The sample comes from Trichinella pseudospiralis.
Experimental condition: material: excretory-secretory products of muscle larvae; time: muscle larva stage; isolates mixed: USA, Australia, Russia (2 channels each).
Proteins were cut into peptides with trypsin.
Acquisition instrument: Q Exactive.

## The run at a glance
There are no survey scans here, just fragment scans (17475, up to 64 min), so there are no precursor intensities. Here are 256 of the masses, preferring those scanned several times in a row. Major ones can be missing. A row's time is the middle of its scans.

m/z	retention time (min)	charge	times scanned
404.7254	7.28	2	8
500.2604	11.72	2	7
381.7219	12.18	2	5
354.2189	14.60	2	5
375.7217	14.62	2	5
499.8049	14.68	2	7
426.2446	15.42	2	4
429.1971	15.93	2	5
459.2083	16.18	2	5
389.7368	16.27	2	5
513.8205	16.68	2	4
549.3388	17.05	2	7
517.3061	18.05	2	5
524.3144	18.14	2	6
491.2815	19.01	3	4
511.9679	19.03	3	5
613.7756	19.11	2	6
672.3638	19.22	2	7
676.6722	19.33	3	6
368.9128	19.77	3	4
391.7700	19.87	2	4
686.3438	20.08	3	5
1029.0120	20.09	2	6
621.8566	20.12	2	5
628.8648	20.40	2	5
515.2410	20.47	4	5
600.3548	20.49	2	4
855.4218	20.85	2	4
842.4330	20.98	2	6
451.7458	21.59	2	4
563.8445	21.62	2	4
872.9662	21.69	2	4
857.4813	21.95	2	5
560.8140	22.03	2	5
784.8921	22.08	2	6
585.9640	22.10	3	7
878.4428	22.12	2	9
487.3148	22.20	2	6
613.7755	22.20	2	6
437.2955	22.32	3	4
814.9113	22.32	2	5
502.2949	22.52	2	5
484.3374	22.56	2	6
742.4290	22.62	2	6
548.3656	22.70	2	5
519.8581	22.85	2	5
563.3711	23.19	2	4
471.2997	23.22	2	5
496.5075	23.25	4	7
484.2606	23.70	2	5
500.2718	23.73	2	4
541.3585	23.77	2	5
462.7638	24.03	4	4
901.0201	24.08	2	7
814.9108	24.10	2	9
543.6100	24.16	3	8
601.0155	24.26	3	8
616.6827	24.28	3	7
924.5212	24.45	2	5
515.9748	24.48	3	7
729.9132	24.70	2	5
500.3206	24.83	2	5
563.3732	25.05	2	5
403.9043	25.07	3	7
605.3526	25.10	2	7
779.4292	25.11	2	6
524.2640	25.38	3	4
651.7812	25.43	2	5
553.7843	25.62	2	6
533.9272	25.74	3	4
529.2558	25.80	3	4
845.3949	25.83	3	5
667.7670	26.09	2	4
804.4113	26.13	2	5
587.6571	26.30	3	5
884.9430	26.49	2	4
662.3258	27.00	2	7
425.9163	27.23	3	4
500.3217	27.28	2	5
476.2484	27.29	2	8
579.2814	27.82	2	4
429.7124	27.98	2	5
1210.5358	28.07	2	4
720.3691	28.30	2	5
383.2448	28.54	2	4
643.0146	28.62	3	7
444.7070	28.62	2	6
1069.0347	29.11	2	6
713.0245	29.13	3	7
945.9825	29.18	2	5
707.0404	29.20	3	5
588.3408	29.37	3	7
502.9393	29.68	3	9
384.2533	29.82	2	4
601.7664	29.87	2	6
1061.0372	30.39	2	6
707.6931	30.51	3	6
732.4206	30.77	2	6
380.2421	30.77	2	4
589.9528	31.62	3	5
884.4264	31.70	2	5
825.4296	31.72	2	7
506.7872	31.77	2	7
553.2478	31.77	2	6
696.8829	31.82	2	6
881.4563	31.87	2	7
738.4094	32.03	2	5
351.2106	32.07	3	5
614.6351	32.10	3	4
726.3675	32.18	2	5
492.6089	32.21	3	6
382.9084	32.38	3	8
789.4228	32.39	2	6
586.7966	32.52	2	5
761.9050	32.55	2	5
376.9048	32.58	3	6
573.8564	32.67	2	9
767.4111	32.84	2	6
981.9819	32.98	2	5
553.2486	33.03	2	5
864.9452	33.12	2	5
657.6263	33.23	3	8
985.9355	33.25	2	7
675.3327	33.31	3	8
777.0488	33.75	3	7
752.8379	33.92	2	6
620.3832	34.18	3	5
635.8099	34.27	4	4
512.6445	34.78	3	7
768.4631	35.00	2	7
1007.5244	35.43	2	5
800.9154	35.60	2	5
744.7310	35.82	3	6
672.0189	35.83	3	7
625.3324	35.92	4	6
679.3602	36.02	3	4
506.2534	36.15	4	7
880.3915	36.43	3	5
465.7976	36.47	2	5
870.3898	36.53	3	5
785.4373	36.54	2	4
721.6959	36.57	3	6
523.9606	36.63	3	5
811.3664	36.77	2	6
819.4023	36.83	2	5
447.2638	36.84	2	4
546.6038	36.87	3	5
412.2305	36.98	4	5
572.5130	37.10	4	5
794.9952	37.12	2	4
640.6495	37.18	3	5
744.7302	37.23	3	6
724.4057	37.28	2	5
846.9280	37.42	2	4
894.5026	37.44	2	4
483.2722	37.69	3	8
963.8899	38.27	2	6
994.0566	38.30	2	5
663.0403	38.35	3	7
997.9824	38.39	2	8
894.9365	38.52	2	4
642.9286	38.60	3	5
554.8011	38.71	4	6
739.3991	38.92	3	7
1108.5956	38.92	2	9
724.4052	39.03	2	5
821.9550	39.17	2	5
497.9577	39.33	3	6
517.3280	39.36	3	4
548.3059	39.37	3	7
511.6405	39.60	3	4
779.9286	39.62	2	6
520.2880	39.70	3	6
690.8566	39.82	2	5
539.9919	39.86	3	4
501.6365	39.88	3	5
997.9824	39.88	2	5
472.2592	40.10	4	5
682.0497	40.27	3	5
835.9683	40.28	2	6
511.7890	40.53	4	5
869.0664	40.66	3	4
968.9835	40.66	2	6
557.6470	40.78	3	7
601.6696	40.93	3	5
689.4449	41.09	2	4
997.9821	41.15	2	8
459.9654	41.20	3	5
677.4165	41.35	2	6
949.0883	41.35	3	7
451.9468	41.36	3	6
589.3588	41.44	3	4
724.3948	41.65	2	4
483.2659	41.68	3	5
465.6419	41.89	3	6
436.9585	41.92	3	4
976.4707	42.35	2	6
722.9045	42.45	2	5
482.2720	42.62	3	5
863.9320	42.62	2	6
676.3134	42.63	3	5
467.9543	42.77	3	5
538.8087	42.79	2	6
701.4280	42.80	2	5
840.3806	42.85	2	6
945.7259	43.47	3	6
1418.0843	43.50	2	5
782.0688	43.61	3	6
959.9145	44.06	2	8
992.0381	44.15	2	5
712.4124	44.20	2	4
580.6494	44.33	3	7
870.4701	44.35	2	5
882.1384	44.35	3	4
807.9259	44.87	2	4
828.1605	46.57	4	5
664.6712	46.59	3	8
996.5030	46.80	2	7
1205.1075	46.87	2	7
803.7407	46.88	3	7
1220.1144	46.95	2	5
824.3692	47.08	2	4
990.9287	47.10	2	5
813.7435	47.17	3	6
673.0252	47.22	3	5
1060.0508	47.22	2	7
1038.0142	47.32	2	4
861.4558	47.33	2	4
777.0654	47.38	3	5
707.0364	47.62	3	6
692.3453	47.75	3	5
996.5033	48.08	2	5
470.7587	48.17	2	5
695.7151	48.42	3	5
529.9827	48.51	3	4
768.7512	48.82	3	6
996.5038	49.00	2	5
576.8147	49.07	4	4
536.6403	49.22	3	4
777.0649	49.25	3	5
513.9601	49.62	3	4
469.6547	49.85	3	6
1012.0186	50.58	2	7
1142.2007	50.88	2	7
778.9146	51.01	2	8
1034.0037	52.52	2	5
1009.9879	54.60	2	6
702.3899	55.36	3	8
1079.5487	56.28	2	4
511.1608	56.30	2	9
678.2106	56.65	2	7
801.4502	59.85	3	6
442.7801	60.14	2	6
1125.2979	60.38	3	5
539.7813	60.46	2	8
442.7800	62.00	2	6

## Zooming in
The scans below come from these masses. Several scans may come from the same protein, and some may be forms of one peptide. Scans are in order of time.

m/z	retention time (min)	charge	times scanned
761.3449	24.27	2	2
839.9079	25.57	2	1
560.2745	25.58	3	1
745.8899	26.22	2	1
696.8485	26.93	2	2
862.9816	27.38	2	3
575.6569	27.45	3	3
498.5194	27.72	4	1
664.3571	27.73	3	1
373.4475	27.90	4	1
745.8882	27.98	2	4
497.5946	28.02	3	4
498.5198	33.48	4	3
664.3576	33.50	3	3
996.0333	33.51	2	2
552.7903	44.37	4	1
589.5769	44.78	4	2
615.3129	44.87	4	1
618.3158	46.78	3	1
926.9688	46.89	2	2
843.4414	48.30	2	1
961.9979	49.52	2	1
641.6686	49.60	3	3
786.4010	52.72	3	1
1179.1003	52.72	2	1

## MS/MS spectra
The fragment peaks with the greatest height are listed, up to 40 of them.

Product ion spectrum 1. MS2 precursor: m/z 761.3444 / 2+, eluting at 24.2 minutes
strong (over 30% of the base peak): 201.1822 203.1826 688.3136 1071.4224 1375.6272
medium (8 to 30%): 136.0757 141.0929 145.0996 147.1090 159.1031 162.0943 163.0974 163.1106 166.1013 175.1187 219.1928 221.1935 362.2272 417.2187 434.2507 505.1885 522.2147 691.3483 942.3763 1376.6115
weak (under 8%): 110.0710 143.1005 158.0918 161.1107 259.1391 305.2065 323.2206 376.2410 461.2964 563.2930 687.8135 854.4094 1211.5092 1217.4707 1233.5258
Ions assigned: -
ID: unknown

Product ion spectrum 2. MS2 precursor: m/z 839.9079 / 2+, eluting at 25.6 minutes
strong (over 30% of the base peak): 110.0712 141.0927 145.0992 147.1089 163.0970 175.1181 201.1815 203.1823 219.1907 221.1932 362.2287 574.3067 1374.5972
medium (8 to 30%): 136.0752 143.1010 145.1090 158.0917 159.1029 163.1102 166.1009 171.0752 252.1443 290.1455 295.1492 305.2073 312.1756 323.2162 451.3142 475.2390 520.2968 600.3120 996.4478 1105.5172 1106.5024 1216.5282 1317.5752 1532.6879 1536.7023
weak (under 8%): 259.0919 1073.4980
Ions assigned:
- 175.1181: y1
- 574.3067: y4
- 110.0712: H immonium
- 362.2287: b1
- 136.0752: Y immonium
- 295.1492: y2-NH3
- 996.4478: y8
- 1216.5282: y10
- 312.1756: y2
- 520.2968: b3
- 1317.5752: y11
- 158.0917: y1-NH3
- 475.2390: y3
ID: (+304.21)-GTGYSYGDVYHR
Est. probability: 0.99
Source protein: Uncharacterized protein (T4A_9511, A0A0V1FH70)

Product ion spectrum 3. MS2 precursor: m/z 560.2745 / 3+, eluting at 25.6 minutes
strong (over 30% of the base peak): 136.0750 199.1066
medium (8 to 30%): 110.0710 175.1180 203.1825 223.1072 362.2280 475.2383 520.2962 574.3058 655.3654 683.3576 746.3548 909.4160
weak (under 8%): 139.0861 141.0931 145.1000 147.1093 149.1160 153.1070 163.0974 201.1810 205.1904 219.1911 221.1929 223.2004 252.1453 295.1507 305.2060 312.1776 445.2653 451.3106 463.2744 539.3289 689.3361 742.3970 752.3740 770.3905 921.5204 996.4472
The same neutral mass as scan 2, at another charge and at about the same time. The peaks in common include that scan's b1, b3, y1, y2, y3, y4 and y8.
Ions assigned:
- 136.0750: Y immonium
- 520.2962: b3
- 175.1180: y1
- 746.3548: y6
- 574.3058: y4
- 110.0710: H immonium
- 683.3576: b4
- 475.2383: y3
- 655.3654: a4
- 362.2280: b1
- 909.4160: y7
- 752.3740: b5-H2O
- 770.3905: b5
- 463.2744: b2
- 312.1776: y2
- 445.2653: b2-H2O
- 996.4472: y8
- 295.1507: y2-NH3
- 742.3970: a5
- 689.3361: y5
ID: (+304.21)-GTGYSYGDVYHR
Est. probability: 0.99
Source protein: Uncharacterized protein (T4A_9511, A0A0V1FH70)

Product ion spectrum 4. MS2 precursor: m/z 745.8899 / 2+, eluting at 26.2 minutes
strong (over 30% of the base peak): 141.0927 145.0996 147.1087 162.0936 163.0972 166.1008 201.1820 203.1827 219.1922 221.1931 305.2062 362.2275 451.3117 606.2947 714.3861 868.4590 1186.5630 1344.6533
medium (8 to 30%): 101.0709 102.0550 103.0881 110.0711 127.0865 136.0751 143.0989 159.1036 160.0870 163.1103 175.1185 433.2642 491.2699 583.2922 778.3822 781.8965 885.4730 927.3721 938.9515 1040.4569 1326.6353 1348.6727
Ions assigned:
- 451.3117: y1
- 305.2062: tag ion
- 606.2947: b3
- 362.2275: b1
- 102.0550: E immonium
- 491.2699: b2
- 927.3721: b6
- 885.4730: y5
- 778.3822: b5
- 1040.4569: b7
ID: (+304.21)-GEDTAC(+45.99)IK(+304.21)
Est. probability: 0.99
Source protein: Uncharacterized protein (T4A_9511, A0A0V1FH70)

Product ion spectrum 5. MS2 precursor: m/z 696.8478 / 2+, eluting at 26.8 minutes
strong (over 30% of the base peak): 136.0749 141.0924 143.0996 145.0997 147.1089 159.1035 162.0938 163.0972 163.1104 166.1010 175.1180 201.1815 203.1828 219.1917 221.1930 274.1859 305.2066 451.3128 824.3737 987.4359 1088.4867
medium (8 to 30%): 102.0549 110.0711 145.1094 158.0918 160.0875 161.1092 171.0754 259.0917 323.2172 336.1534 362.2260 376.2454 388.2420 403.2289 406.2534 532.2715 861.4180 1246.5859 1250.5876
Ions assigned:
- 274.1859: y2
- 175.1180: y1
- 136.0749: Y immonium
- 987.4359: y7
- 824.3737: y6
- 158.0918: y1-NH3
- 406.2534: b1
- 532.2715: y4
- 102.0549: E immonium
- 403.2289: y3
- 861.4180: b4
ID: (+304.21)-TYYEEEVR
Est. probability: 0.99
Source protein: Uncharacterized protein (T4A_9511, A0A0V1FH70)

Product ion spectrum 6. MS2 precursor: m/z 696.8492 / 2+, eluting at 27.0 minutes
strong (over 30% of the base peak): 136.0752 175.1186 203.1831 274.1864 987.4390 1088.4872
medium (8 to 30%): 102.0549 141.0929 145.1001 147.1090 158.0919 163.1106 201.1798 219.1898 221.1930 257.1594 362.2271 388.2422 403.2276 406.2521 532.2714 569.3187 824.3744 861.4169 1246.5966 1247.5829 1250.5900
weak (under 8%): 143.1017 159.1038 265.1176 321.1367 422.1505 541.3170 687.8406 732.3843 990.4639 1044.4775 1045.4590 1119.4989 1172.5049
The same precursor as scan 5 and at about the same time. Recurring here: scan 5's b4, y1, y2, y3, y4, y6 and y7.
Ions assigned:
- 274.1864: y2
- 175.1186: y1
- 987.4390: y7
- 136.0752: Y immonium
- 532.2714: y4
- 824.3744: y6
- 158.0919: y1-NH3
- 569.3187: b2
- 102.0549: E immonium
- 403.2276: y3
- 257.1594: y2-NH3
- 861.4169: b4
- 1119.4989: b6
- 990.4639: b5
- 687.8406: parent-H2O^2
- 422.1505: internal YEE
- 732.3843: b3
ID: (+304.21)-TYYEEEVR
Est. probability: 0.99
Source protein: Uncharacterized protein (T4A_9511, A0A0V1FH70)

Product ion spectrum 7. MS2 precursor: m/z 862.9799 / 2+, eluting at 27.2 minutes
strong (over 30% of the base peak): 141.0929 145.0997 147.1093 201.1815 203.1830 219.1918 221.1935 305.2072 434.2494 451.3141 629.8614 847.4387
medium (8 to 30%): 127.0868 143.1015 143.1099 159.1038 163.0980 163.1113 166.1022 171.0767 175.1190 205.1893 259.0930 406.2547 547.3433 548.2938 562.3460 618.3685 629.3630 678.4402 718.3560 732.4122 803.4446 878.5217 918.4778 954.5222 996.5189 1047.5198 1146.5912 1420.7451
Ions assigned:
- 434.2494: b1
- 451.3141: y1
- 847.4387: b5
- 1047.5198: b7
- 547.3433: b2
- 618.3685: b3
- 1146.5912: b8
- 918.4778: b6
- 678.4402: y3
- 878.5217: y5
- 732.4122: b4
- 562.3460: y2-NH3
- 406.2547: a1
ID: (+304.21)-ELANDAEVQK(+304.21)
Est. probability: 0.99
Source protein: Uncharacterized protein (T4A_1815, A0A0V1IP55)

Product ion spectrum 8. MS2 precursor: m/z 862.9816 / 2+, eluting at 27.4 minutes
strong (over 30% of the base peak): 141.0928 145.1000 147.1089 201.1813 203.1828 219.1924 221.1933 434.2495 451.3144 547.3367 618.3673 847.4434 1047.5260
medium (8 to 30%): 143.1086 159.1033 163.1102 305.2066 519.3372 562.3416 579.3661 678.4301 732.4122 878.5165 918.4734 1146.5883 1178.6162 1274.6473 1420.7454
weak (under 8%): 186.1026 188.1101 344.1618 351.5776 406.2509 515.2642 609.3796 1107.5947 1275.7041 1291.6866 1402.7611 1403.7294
The same precursor as scan 7 and at about the same time. Shared peaks include that scan's b4, b5, b6, b7, b8, y1, y3 and y5.
Ions assigned:
- 434.2495: b1
- 451.3144: y1
- 847.4434: b5
- 1047.5260: b7
- 618.3673: b3
- 547.3367: b2
- 519.3372: a2
- 1146.5883: b8
- 918.4734: b6
- 732.4122: b4
- 678.4301: y3
- 562.3416: y2-NH3
- 1274.6473: b9
- 878.5165: y5
- 579.3661: y2
- 1178.6162: y8
- 406.2509: a1
- 1291.6866: y9
- 1107.5947: y7
ID: (+304.21)-ELANDAEVQK(+304.21)
Est. probability: 0.99
Source protein: Uncharacterized protein (T4A_1815, A0A0V1IP55)

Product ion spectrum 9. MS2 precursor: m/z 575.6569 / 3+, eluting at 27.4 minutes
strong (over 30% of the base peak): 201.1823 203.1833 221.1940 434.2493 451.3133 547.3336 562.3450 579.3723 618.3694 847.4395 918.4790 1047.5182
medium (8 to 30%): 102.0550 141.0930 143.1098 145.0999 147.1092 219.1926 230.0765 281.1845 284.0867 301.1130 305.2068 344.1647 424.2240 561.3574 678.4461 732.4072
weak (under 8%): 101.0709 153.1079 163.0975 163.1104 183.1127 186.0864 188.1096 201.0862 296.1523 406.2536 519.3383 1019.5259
The same neutral mass as scan 8, at another charge and at about the same time. Shared peaks include that scan's b3, b4, b5, b6, b7, y1, y2 and y3.
Ions assigned:
- 434.2493: b1
- 451.3133: y1
- 547.3336: b2
- 847.4395: b5
- 562.3450: y2-NH3
- 618.3694: b3
- 1047.5182: b7
- 918.4790: b6
- 579.3723: y2
- 678.4461: y3
- 102.0550: E immonium
- 561.3574: y2-H2O
- 230.0765: internal ND
- 732.4072: b4
- 301.1130: internal AND
- 1019.5259: a7
- 519.3383: a2
- 101.0709: Q immonium
- 201.0862: internal AE
- 186.0864: internal AN
- 406.2536: a1
ID: (+304.21)-ELANDAEVQK(+304.21)
Est. probability: 0.99
Source protein: Uncharacterized protein (T4A_1815, A0A0V1IP55)

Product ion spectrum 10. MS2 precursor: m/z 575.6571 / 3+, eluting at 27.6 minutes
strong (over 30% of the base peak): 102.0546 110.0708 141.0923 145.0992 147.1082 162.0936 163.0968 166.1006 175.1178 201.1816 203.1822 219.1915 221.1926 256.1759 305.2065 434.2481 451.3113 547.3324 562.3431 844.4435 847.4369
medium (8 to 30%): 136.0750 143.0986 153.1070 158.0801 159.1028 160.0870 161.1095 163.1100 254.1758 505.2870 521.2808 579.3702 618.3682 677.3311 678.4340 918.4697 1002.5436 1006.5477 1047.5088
Same precursor as scan 9 and at about the same time. Shared peaks include scan 9's b2, b3, b5, b6, b7, y1, y2 and y3.
Ions assigned:
- 451.3113: y1
- 434.2481: b1
- 102.0546: E immonium
- 305.2065: tag ion
- 547.3324: b2
- 847.4369: b5
- 562.3431: y2-NH3
- 618.3682: b3
- 1047.5088: b7
- 579.3702: y2
- 678.4340: y3
- 918.4697: b6
ID: (+304.21)-ELANDAEVQK(+304.21)
Est. probability: 0.99
Source protein: Uncharacterized protein (T4A_1815, A0A0V1IP55)

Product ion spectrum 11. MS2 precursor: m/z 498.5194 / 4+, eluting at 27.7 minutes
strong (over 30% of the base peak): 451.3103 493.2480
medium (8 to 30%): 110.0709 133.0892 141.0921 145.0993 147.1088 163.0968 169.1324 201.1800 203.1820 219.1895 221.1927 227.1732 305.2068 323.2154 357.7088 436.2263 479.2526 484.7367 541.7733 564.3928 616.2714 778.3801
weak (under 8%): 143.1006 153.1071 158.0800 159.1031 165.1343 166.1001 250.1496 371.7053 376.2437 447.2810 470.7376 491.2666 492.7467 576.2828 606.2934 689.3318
Ions assigned:
- 493.2480: b6^2
- 451.3103: y1
- 564.3928: y2
- 436.2263: b5^2
- 484.7367: b6-NH3^2
- 616.2714: b8^2
- 110.0709: H immonium
- 541.7733: b7^2
- 305.2068: tag ion
- 371.7053: b4^2
ID: (+304.21)-VSNHENPC(+45.99)PVIK(+304.21)
Est. probability: 0.99
Source protein: Uncharacterized protein (T4A_9511, A0A0V1FH70)

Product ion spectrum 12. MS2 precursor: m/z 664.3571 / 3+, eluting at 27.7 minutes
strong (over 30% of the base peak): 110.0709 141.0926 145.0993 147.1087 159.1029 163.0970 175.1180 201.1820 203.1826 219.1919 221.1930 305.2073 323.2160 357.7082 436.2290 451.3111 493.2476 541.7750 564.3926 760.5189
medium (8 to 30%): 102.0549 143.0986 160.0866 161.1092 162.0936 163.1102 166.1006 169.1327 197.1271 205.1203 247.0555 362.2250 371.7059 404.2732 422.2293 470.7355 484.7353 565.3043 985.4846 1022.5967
The same neutral mass as scan 11, in a different charge state and at about the same time. The peaks in common include that scan's b4^2, b5^2, b6^2, b7^2, y1 and y2.
Ions assigned:
- 451.3111: y1
- 493.2476: b6^2
- 110.0709: H immonium
- 760.5189: y4
- 564.3926: y2
- 436.2290: b5^2
- 305.2073: tag ion
- 541.7750: b7^2
- 371.7059: b4^2
- 484.7353: b6-NH3^2
- 404.2732: b1
- 102.0549: E immonium
- 985.4846: b6
ID: (+304.21)-VSNHENPC(+45.99)PVIK(+304.21)
Est. probability: 0.99
Source protein: Uncharacterized protein (T4A_9511, A0A0V1FH70)

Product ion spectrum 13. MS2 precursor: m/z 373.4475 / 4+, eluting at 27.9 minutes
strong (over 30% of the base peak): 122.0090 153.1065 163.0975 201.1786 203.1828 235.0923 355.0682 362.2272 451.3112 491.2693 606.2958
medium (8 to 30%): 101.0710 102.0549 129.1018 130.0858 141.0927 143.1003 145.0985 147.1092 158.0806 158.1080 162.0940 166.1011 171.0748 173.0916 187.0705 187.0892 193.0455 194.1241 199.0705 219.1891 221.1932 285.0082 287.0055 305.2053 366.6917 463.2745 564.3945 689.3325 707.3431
The same neutral mass as scan 4, at another charge, but 2 min later. Recurring here: scan 4's b1, b2, b3 and y1.
Ions assigned:
- 451.3112: y1
- 362.2272: b1
- 606.2958: b3
- 491.2693: b2
- 689.3325: b4-H2O
- 102.0549: E immonium
- 707.3431: b4
- 564.3945: y2
- 463.2745: a2
ID: (+304.21)-GEDTAC(+45.99)IK(+304.21)
Est. probability: 0.99
Source protein: Uncharacterized protein (T4A_9511, A0A0V1FH70)

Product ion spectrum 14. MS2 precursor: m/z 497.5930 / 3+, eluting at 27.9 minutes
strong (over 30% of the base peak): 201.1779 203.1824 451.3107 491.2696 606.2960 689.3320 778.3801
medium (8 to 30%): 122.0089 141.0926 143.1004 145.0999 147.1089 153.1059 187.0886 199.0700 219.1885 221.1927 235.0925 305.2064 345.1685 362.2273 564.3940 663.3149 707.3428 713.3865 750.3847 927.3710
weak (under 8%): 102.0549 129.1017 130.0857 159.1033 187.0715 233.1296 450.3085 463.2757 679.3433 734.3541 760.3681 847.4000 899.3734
Same neutral mass as scan 13, at another charge and at about the same time. Shared peaks include scan 13's b1, b2, b3, b4, y1 and y2.
Ions assigned:
- 451.3107: y1
- 606.2960: b3
- 689.3320: b4-H2O
- 491.2696: b2
- 778.3801: b5
- 707.3428: b4
- 362.2273: b1
- 564.3940: y2
- 713.3865: y3
- 927.3710: b6
- 305.2064: tag ion
- 750.3847: a5
- 463.2757: a2
- 760.3681: b5-H2O
- 102.0549: E immonium
- 899.3734: a6
- 679.3433: a4
ID: (+304.21)-GEDTAC(+45.99)IK(+304.21)
Est. probability: 0.90
Source protein: Uncharacterized protein (T4A_9511, A0A0V1FH70)

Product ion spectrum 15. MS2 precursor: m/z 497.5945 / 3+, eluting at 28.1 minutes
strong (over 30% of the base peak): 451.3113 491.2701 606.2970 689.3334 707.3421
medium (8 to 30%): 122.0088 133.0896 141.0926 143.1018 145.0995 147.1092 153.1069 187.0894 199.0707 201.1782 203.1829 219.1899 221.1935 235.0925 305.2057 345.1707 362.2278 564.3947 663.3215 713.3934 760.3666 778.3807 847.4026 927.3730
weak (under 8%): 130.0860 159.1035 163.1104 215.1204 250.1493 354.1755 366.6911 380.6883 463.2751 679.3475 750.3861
Same neutral mass as scan 13, in a different charge state and at about the same time. Shared peaks include scan 13's b1, b2, b3, b4, y1 and y2.
Ions assigned:
- 451.3113: y1
- 606.2970: b3
- 689.3334: b4-H2O
- 707.3421: b4
- 491.2701: b2
- 778.3807: b5
- 362.2278: b1
- 564.3947: y2
- 927.3730: b6
- 713.3934: y3
- 760.3666: b5-H2O
- 750.3861: a5
- 463.2751: a2
- 679.3475: a4
ID: (+304.21)-GEDTAC(+45.99)IK(+304.21)
Est. probability: 0.99
Source protein: Uncharacterized protein (T4A_9511, A0A0V1FH70)

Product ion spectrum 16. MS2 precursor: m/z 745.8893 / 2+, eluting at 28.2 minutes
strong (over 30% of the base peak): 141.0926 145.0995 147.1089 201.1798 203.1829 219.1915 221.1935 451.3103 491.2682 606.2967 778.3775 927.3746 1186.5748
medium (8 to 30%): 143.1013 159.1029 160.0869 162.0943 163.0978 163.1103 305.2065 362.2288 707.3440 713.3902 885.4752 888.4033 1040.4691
The same precursor as scan 4, but 2 min later. The peaks in common include scan 4's b1, b2, b3, b5, b6, b7, y1 and y5.
Ions assigned:
- 451.3103: y1
- 927.3746: b6
- 778.3775: b5
- 606.2967: b3
- 491.2682: b2
- 362.2288: b1
- 707.3440: b4
- 305.2065: tag ion
- 885.4752: y5
- 1040.4691: b7
- 713.3902: y3
ID: (+304.21)-GEDTAC(+45.99)IK(+304.21)
Est. probability: 0.99
Source protein: Uncharacterized protein (T4A_9511, A0A0V1FH70)

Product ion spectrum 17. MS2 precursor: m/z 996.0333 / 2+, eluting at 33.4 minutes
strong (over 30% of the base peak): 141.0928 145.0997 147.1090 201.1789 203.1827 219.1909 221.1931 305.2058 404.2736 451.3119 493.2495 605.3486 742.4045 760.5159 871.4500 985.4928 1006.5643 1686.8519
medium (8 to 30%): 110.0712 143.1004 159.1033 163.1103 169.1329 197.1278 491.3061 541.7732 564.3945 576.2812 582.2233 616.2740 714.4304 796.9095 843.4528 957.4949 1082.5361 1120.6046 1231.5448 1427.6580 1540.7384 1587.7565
Same neutral mass as scan 12, at another charge, but 6 min later. Shared peaks include scan 12's b1, b6, b6^2, b7^2, y1, y2 and y4.
Ions assigned:
- 451.3119: y1
- 985.4928: b6
- 404.2736: b1
- 760.5159: y4
- 871.4500: b5
- 605.3486: b3
- 1006.5643: y6
- 493.2495: b6^2
- 742.4045: b4
- 564.3945: y2
- 616.2740: b8^2
- 491.3061: b2
- 169.1329: internal PV-CO
- 197.1278: internal PV
- 541.7732: b7^2
- 110.0712: H immonium
- 1082.5361: b7
- 843.4528: a5
- 957.4949: a6
- 1427.6580: b10
- 1120.6046: y7
- 1231.5448: b8
- 1540.7384: b11
- 1587.7565: y11
ID: (+304.21)-VSNHENPC(+45.99)PVIK(+304.21)
Est. probability: 0.99
Source protein: Uncharacterized protein (T4A_9511, A0A0V1FH70)

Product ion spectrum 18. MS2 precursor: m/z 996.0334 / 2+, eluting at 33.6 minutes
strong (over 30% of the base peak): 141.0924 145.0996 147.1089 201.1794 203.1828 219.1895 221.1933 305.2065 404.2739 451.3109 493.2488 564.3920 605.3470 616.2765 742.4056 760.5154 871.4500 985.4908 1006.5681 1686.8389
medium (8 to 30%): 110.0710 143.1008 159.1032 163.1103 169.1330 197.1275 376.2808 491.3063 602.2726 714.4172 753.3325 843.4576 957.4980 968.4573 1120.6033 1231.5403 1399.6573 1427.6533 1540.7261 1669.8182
The same precursor as scan 17 and at about the same time. Shared peaks include scan 17's b8^2, b10, b11, y1, y2, y4, y6 and y7.
Ions assigned:
- 451.3109: y1
- 404.2739: b1
- 985.4908: b6
- 605.3470: b3
- 871.4500: b5
- 760.5154: y4
- 1006.5681: y6
- 493.2488: b6^2
- 742.4056: b4
- 305.2065: tag ion
- 616.2765: b8^2
- 564.3920: y2
- 843.4576: a5
- 110.0710: H immonium
- 968.4573: b6-NH3
- 1427.6533: b10
- 197.1275: internal PV
- 957.4980: a6
- 491.3063: b2
- 1231.5403: b8
- 169.1330: internal PV-CO
- 1399.6573: a10
- 376.2808: a1
- 1540.7261: b11
- 1120.6033: y7
ID: (+304.21)-VSNHENPC(+45.99)PVIK(+304.21)
Est. probability: 0.99
Source protein: Uncharacterized protein (T4A_9511, A0A0V1FH70)

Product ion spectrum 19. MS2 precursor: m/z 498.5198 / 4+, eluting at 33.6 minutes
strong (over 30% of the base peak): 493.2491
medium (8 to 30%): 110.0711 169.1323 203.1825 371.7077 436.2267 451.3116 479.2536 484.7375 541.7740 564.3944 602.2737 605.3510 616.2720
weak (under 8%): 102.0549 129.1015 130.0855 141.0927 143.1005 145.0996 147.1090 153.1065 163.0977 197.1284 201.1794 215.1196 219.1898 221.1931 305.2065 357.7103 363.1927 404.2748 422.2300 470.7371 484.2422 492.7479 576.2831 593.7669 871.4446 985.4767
Same neutral mass as scan 12, at another charge, but 6 min later. Shared peaks include scan 12's b1, b4^2, b5^2, b6, b6^2, b7^2, y1 and y2.
Ions assigned:
- 493.2491: b6^2
- 451.3116: y1
- 436.2267: b5^2
- 541.7740: b7^2
- 110.0711: H immonium
- 564.3944: y2
- 605.3510: b3
- 484.7375: b6-NH3^2
- 371.7077: b4^2
- 616.2720: b8^2
- 404.2748: b1
- 305.2065: tag ion
- 871.4446: b5
- 484.2422: b6-H2O^2
- 985.4767: b6
- 102.0549: E immonium
- 363.1927: b4-NH3^2
ID: (+304.21)-VSNHENPC(+45.99)PVIK(+304.21)
Est. probability: 0.99
Source protein: Uncharacterized protein (T4A_9511, A0A0V1FH70)

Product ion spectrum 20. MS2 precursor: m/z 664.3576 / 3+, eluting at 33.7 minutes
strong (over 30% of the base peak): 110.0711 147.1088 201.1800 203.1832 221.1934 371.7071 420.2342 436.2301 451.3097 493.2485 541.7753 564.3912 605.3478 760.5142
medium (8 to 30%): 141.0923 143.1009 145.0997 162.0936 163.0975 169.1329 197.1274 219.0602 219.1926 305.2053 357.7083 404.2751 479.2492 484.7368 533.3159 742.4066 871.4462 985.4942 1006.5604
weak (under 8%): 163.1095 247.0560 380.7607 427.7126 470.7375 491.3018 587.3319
Same neutral mass as scan 19, at another charge and at about the same time. Shared peaks include scan 19's b4^2, b5, b5^2, b6, b6^2, b7^2, y1 and y2.
Ions assigned:
- 110.0711: H immonium
- 493.2485: b6^2
- 605.3478: b3
- 451.3097: y1
- 436.2301: b5^2
- 371.7071: b4^2
- 760.5142: y4
- 541.7753: b7^2
- 564.3912: y2
- 404.2751: b1
- 169.1329: internal PV-CO
- 197.1274: internal PV
- 484.7368: b6-NH3^2
- 742.4066: b4
- 1006.5604: y6
- 219.0602: internal PC(+45.99)-CO
- 871.4462: b5
- 985.4942: b6
- 427.7126: b5-NH3^2
- 247.0560: internal PC(+45.99)
- 380.7607: y4^2
- 491.3018: b2
- 587.3319: b3-H2O
ID: (+304.21)-VSNHENPC(+45.99)PVIK(+304.21)
Est. probability: 0.99
Source protein: Uncharacterized protein (T4A_9511, A0A0V1FH70)

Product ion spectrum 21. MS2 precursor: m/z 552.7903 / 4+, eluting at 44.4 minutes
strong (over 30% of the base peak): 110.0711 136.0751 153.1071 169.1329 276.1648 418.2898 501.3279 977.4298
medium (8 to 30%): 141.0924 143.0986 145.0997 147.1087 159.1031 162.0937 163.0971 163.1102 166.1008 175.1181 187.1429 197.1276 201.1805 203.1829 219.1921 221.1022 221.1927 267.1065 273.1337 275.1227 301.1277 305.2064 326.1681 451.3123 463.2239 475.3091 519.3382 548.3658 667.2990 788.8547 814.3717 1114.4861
Ions assigned:
- 110.0711: H immonium
- 418.2898: b1
- 501.3279: b2-H2O
- 276.1648: y2
- 136.0751: Y immonium
- 977.4298: y7
- 169.1329: internal PV-CO
- 1114.4861: y8
- 519.3382: b2
- 175.1181: y1
- 814.3717: y6
- 197.1276: internal PV
- 267.1065: internal EH
- 275.1227: internal HH
- 463.2239: internal PVEH
- 326.1681: internal PVE
- 788.8547: y12^2
- 667.2990: y5
- 301.1277: internal HY
- 273.1337: internal HY-CO
ID: (+304.21)-ITLPVEHHYFDFETR
Est. probability: 0.99
Source protein: Uncharacterized protein (T4A_9511, A0A0V1FH70)

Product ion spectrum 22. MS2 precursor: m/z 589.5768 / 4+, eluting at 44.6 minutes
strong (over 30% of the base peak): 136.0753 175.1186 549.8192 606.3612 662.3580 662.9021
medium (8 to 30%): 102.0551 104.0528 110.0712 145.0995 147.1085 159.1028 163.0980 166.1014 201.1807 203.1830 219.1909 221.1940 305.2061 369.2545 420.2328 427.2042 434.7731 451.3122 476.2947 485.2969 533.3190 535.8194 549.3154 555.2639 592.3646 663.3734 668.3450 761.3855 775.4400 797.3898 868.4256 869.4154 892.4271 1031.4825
Ions assigned:
- 549.8192: b4^2
- 136.0753: Y immonium
- 606.3612: b5^2
- 175.1186: y1
- 662.9021: b6^2
- 369.2545: b1^2
- 110.0712: H immonium
- 668.3450: y5
- 868.4256: y7
- 555.2639: y4
- 797.3898: y6
- 102.0551: E immonium
- 427.2042: y3
- 485.2969: b3^2
- 434.7731: b2^2
- 1031.4825: y8
- 476.2947: b3-H2O^2
- 104.0528: M immonium
ID: (+304.21)-K(+304.21)MTELLYAELQHDR
Est. probability: 0.99
Source protein: Uncharacterized protein (T4A_9511, A0A0V1FH70)

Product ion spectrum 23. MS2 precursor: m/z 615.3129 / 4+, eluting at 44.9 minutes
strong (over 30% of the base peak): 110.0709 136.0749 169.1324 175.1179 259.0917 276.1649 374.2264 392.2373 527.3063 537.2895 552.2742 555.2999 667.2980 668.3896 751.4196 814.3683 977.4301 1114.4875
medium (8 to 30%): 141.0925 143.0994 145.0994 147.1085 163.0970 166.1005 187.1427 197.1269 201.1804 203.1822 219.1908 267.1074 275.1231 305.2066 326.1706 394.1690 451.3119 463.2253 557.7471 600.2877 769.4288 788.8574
Compared with scan 21, the neutral mass is about 250.09 Da heavier. Shared peaks include scan 21's y1, y2, y5, y6, y7, y8 and y12^2. Shifted by that mass: scan 21's b1 to 668.3896 (b3 here), b2 to 769.4288 (b4 here).
Ions assigned:
- 110.0709: H immonium
- 552.2742: y4
- 555.2999: b2
- 136.0749: Y immonium
- 276.1649: y2
- 751.4196: b4-H2O
- 169.1324: internal PV-CO
- 977.4301: y7
- 175.1179: y1
- 668.3896: b3
- 667.2980: y5
- 527.3063: a2
- 537.2895: b2-H2O
- 1114.4875: y8
- 814.3683: y6
- 197.1269: internal PV
- 788.8574: y12^2
- 769.4288: b4
- 267.1074: internal EH
- 326.1706: internal PVE
- 275.1231: internal HH
- 463.2253: internal PVEH
- 600.2877: internal PVEHH
- 557.7471: y8^2
ID: (+304.21)-SYITLPVEHHYFDFETR
Est. probability: 0.99
Source protein: Uncharacterized protein (T4A_9511, A0A0V1FH70)

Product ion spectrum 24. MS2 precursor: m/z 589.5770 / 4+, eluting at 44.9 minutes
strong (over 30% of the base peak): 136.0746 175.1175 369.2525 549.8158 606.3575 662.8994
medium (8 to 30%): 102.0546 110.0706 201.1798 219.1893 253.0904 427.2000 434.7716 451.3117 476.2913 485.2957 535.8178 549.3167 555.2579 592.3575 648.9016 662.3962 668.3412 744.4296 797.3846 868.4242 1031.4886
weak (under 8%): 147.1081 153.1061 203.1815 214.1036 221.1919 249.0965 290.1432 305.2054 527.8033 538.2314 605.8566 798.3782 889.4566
The same precursor as scan 22 and at about the same time. The peaks in common include scan 22's b6^2, y1, y3, y4, y5, y6, y7 and y8.
Ions assigned:
- 549.8158: b4^2
- 136.0746: Y immonium
- 606.3575: b5^2
- 662.8994: b6^2
- 369.2525: b1^2
- 175.1175: y1
- 555.2579: y4
- 668.3412: y5
- 110.0706: H immonium
- 868.4242: y7
- 427.2000: y3
- 1031.4886: y8
- 434.7716: b2^2
- 485.2957: b3^2
- 476.2913: b3-H2O^2
- 102.0546: E immonium
- 797.3846: y6
- 744.4296: b7^2
- 253.0904: internal HD
- 290.1432: y2
- 538.2314: y4-NH3
- 214.1036: y3^2
ID: (+304.21)-K(+304.21)MTELLYAELQHDR
Est. probability: 0.99
Source protein: Uncharacterized protein (T4A_9511, A0A0V1FH70)

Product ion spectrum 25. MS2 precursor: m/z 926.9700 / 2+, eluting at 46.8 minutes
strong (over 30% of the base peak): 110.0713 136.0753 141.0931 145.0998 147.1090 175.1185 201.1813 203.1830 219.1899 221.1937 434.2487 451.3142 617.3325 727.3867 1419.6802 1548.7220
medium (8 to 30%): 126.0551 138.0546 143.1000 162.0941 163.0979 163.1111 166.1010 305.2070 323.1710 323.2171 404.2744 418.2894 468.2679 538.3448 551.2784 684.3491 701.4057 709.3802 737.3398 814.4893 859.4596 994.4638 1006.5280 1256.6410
Ions assigned:
- 434.2487: b1
- 136.0753: Y immonium
- 175.1185: y1
- 1419.6802: y11
- 617.3325: y5
- 994.4638: b5
- 859.4596: y7
- 684.3491: b3
- 1006.5280: y8
ID: (+304.21)-EYSYFLESVQQR
Est. probability: 0.99
Source protein: Uncharacterized protein (T4A_9511, A0A0V1FH70)

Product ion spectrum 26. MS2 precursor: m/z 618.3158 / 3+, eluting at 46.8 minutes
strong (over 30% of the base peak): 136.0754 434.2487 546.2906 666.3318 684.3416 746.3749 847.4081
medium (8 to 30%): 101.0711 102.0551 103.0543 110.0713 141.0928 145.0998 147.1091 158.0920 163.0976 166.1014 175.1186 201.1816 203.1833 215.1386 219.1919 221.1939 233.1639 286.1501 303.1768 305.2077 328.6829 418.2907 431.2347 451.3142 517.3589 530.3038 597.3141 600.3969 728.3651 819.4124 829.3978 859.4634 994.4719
Same neutral mass as scan 25, in a different charge state and at about the same time. Shared peaks include that scan's b1, b3, b5, y1 and y7.
Ions assigned:
- 136.0754: Y immonium
- 434.2487: b1
- 746.3749: y6
- 684.3416: b3
- 666.3318: b3-H2O
- 847.4081: b4
- 175.1186: y1
- 859.4634: y7
- 597.3141: b2
- 431.2347: y3
- 102.0551: E immonium
- 530.3038: y4
- 829.3978: b4-H2O
- 994.4719: b5
- 819.4124: a4
- 101.0711: Q immonium
- 158.0920: y1-NH3
- 303.1768: y2
- 286.1501: y2-NH3
- 728.3651: y6-H2O
ID: (+304.21)-EYSYFLESVQQR
Est. probability: 0.99
Source protein: Uncharacterized protein (T4A_9511, A0A0V1FH70)

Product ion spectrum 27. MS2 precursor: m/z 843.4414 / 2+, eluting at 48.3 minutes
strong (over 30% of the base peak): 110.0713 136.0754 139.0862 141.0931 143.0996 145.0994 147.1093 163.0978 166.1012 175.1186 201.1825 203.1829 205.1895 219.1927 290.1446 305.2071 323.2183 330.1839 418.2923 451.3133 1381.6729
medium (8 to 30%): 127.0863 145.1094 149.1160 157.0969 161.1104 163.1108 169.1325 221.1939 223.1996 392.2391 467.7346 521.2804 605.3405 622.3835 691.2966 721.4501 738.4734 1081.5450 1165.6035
Ions assigned: -
ID: not identified

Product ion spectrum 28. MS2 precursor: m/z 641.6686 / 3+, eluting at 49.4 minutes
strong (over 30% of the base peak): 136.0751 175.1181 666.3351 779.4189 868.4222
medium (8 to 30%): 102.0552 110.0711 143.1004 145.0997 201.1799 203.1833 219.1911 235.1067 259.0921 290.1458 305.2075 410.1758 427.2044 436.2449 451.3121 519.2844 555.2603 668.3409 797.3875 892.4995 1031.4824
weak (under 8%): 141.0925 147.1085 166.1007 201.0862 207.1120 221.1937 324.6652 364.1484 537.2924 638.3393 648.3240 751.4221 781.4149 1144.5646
Relative to scan 22, the neutral mass is about 432.29 Da lighter. The peaks in common include that scan's y1, y3, y4, y5, y6, y7 and y8.
Ions assigned:
- 136.0751: Y immonium
- 666.3351: b3
- 779.4189: b4
- 175.1181: y1
- 868.4222: y7
- 668.3409: y5
- 1031.4824: y8
- 436.2449: b1
- 892.4995: b5
- 110.0711: H immonium
- 555.2603: y4
- 797.3875: y6
- 102.0552: E immonium
- 427.2044: y3
- 519.2844: b2-H2O
- 235.1067: internal YA
- 305.2075: tag ion
- 290.1458: y2
- 410.1758: y3-NH3
- 207.1120: internal YA-CO
- 1144.5646: y9
- 537.2924: b2
- 751.4221: a4
- 648.3240: b3-H2O
- 638.3393: a3
- 364.1484: internal YAE
- 201.0862: internal AE
ID: (+304.21)-MTELLYAELQHDR
Est. probability: 0.99
Source protein: Uncharacterized protein (T4A_9511, A0A0V1FH70)

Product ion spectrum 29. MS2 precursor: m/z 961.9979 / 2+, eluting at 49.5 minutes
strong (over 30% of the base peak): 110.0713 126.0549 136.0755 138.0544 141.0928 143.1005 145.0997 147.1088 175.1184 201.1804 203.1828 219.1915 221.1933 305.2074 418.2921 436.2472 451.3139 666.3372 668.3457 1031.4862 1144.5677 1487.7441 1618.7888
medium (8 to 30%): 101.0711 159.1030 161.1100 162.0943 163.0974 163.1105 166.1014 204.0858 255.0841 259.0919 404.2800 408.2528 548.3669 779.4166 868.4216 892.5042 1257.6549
Same neutral mass as scan 28, in a different charge state and at about the same time. The peaks in common include that scan's b3, b4, b5, y1, y5, y7, y8 and y9.
Ions assigned:
- 175.1184: y1
- 436.2472: b1
- 136.0755: Y immonium
- 1487.7441: y12
- 110.0713: H immonium
- 666.3372: b3
- 1031.4862: y8
- 668.3457: y5
- 1144.5677: y9
- 779.4166: b4
- 892.5042: b5
- 868.4216: y7
- 408.2528: a1
- 1257.6549: y10
- 101.0711: Q immonium
ID: (+304.21)-MTELLYAELQHDR
Est. probability: 0.99
Source protein: Uncharacterized protein (T4A_9511, A0A0V1FH70)

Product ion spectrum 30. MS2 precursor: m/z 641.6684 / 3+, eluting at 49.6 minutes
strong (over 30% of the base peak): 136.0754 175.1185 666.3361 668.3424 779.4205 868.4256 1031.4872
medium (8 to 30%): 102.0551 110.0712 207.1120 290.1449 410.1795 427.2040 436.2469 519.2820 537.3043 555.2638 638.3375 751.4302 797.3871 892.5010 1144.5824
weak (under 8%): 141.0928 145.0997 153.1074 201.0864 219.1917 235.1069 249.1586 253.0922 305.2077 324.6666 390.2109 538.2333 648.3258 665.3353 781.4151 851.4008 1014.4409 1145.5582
Same precursor as scan 28 and at about the same time. Shared peaks include scan 28's y2, y3, y4, y5, y6, y7, y8 and y9.
Ions assigned:
- 666.3361: b3
- 136.0754: Y immonium
- 779.4205: b4
- 868.4256: y7
- 175.1185: y1
- 1031.4872: y8
- 668.3424: y5
- 436.2469: b1
- 892.5010: b5
- 797.3871: y6
- 555.2638: y4
- 110.0712: H immonium
- 519.2820: b2-H2O
- 427.2040: y3
- 751.4302: a4
- 102.0551: E immonium
- 537.3043: b2
- 1144.5824: y9
- 207.1120: internal YA-CO
- 290.1449: y2
- 410.1795: y3-NH3
- 638.3375: a3
- 253.0922: internal HD
- 648.3258: b3-H2O
- 235.1069: internal YA
- 201.0864: internal AE
- 851.4008: y7-NH3
- 538.2333: y4-NH3
ID: (+304.21)-MTELLYAELQHDR
Est. probability: 0.99
Source protein: Uncharacterized protein (T4A_9511, A0A0V1FH70)

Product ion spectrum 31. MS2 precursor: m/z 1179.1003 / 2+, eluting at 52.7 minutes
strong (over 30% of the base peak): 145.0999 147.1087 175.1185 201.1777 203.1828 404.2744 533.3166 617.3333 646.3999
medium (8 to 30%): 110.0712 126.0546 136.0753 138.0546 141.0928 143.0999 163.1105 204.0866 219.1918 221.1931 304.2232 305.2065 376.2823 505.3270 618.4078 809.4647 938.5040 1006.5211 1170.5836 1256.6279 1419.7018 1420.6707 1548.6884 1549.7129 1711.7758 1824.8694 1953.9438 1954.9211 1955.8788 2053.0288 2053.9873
Relative to scan 25, this peptide measures about 504.26 Da heavier. Recurring here: that scan's y1, y5, y8 and y11. Moved by the same mass: that scan's b1 to 938.5040 (b5 here).
Ions assigned:
- 533.3166: b2
- 404.2744: b1
- 646.3999: b3
- 617.3333: y5
- 175.1185: y1
- 136.0753: Y immonium
- 1711.7758: y13
- 1419.7018: y11
- 1953.9438: y15
- 809.4647: b4
- 376.2823: a1
- 505.3270: a2
- 938.5040: b5
- 1256.6279: y10
- 1170.5836: parent-NH3^2
- 1824.8694: y14
- 1006.5211: y8
- 618.4078: a3
ID: (+304.21)-VEIYEYSYFLESVQQR
Est. probability: 0.99
Source protein: Uncharacterized protein (T4A_9511, A0A0V1FH70)

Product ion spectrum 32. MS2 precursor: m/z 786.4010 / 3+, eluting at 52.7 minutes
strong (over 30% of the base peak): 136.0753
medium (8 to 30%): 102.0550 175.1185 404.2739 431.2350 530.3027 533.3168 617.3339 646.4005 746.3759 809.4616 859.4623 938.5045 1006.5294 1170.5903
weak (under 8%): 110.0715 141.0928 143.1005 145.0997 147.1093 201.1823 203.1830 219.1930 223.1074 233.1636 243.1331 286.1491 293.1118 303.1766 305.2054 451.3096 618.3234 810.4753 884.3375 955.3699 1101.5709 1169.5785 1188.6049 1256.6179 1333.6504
Same neutral mass as scan 31, at another charge and at about the same time. Recurring here: scan 31's b2, b3, b4, b5, y1, y5, y8 and y10.
Ions assigned:
- 136.0753: Y immonium
- 646.4005: b3
- 533.3168: b2
- 617.3339: y5
- 938.5045: b5
- 746.3759: y6
- 859.4623: y7
- 1170.5903: b7-H2O
- 404.2739: b1
- 175.1185: y1
- 809.4616: b4
- 530.3027: y4
- 431.2350: y3
- 1006.5294: y8
- 102.0550: E immonium
- 1169.5785: y9
- 293.1118: internal YE
- 1256.6179: y10
- 1101.5709: b6
- 243.1331: internal EI
- 1188.6049: b7
- 303.1766: y2
- 286.1491: y2-NH3
- 1333.6504: b8-H2O
ID: (+304.21)-VEIYEYSYFLESVQQR
Est. probability: 0.99
Source protein: Uncharacterized protein (T4A_9511, A0A0V1FH70)

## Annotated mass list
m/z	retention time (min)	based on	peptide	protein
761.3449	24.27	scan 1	unknown	-
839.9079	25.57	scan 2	(+304.21)-GTGYSYGDVYHR	Uncharacterized protein (A0A0V1FH70)
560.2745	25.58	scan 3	(+304.21)-GTGYSYGDVYHR	Uncharacterized protein (A0A0V1FH70)
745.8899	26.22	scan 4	(+304.21)-GEDTAC(+45.99)IK(+304.21)	Uncharacterized protein (A0A0V1FH70)
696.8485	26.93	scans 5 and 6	(+304.21)-TYYEEEVR	Uncharacterized protein (A0A0V1FH70)
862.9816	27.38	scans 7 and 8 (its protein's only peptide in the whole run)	(+304.21)-ELANDAEVQK(+304.21)	Uncharacterized protein (A0A0V1IP55) (rests on one peptide)
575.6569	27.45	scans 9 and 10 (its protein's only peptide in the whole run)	(+304.21)-ELANDAEVQK(+304.21)	Uncharacterized protein (A0A0V1IP55) (rests on one peptide)
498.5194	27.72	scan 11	(+304.21)-VSNHENPC(+45.99)PVIK(+304.21)	Uncharacterized protein (A0A0V1FH70)
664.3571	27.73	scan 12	(+304.21)-VSNHENPC(+45.99)PVIK(+304.21)	Uncharacterized protein (A0A0V1FH70)
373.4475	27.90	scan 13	(+304.21)-GEDTAC(+45.99)IK(+304.21)	Uncharacterized protein (A0A0V1FH70)
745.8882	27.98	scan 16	(+304.21)-GEDTAC(+45.99)IK(+304.21)	Uncharacterized protein (A0A0V1FH70)
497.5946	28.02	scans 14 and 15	(+304.21)-GEDTAC(+45.99)IK(+304.21)	Uncharacterized protein (A0A0V1FH70)
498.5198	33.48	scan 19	(+304.21)-VSNHENPC(+45.99)PVIK(+304.21)	Uncharacterized protein (A0A0V1FH70)
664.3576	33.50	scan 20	(+304.21)-VSNHENPC(+45.99)PVIK(+304.21)	Uncharacterized protein (A0A0V1FH70)
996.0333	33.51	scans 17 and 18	(+304.21)-VSNHENPC(+45.99)PVIK(+304.21)	Uncharacterized protein (A0A0V1FH70)
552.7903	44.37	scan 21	(+304.21)-ITLPVEHHYFDFETR	Uncharacterized protein (A0A0V1FH70)
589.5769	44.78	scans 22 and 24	(+304.21)-K(+304.21)MTELLYAELQHDR	Uncharacterized protein (A0A0V1FH70)
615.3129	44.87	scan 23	(+304.21)-SYITLPVEHHYFDFETR	Uncharacterized protein (A0A0V1FH70)
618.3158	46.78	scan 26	(+304.21)-EYSYFLESVQQR	Uncharacterized protein (A0A0V1FH70)
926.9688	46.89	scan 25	(+304.21)-EYSYFLESVQQR	Uncharacterized protein (A0A0V1FH70)
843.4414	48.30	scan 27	unknown	-
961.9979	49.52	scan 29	(+304.21)-MTELLYAELQHDR	Uncharacterized protein (A0A0V1FH70)
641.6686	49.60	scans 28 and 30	(+304.21)-MTELLYAELQHDR	Uncharacterized protein (A0A0V1FH70)
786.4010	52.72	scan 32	(+304.21)-VEIYEYSYFLESVQQR	Uncharacterized protein (A0A0V1FH70)
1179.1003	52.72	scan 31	(+304.21)-VEIYEYSYFLESVQQR	Uncharacterized protein (A0A0V1FH70)

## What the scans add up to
- Scans 2, 3, 4, 5, 6, 11, 12, 13, 14, 15, 16, 17, 18, 19, 20, 21, 22, 23, 24, 25, 26, 28, 29, 30, 31 and 32: 10 peptides of Uncharacterized protein (T4A_9511, A0A0V1FH70). These scans cover residues 39-55, 63-76, 83-114 and 151-174 of its 288 residues.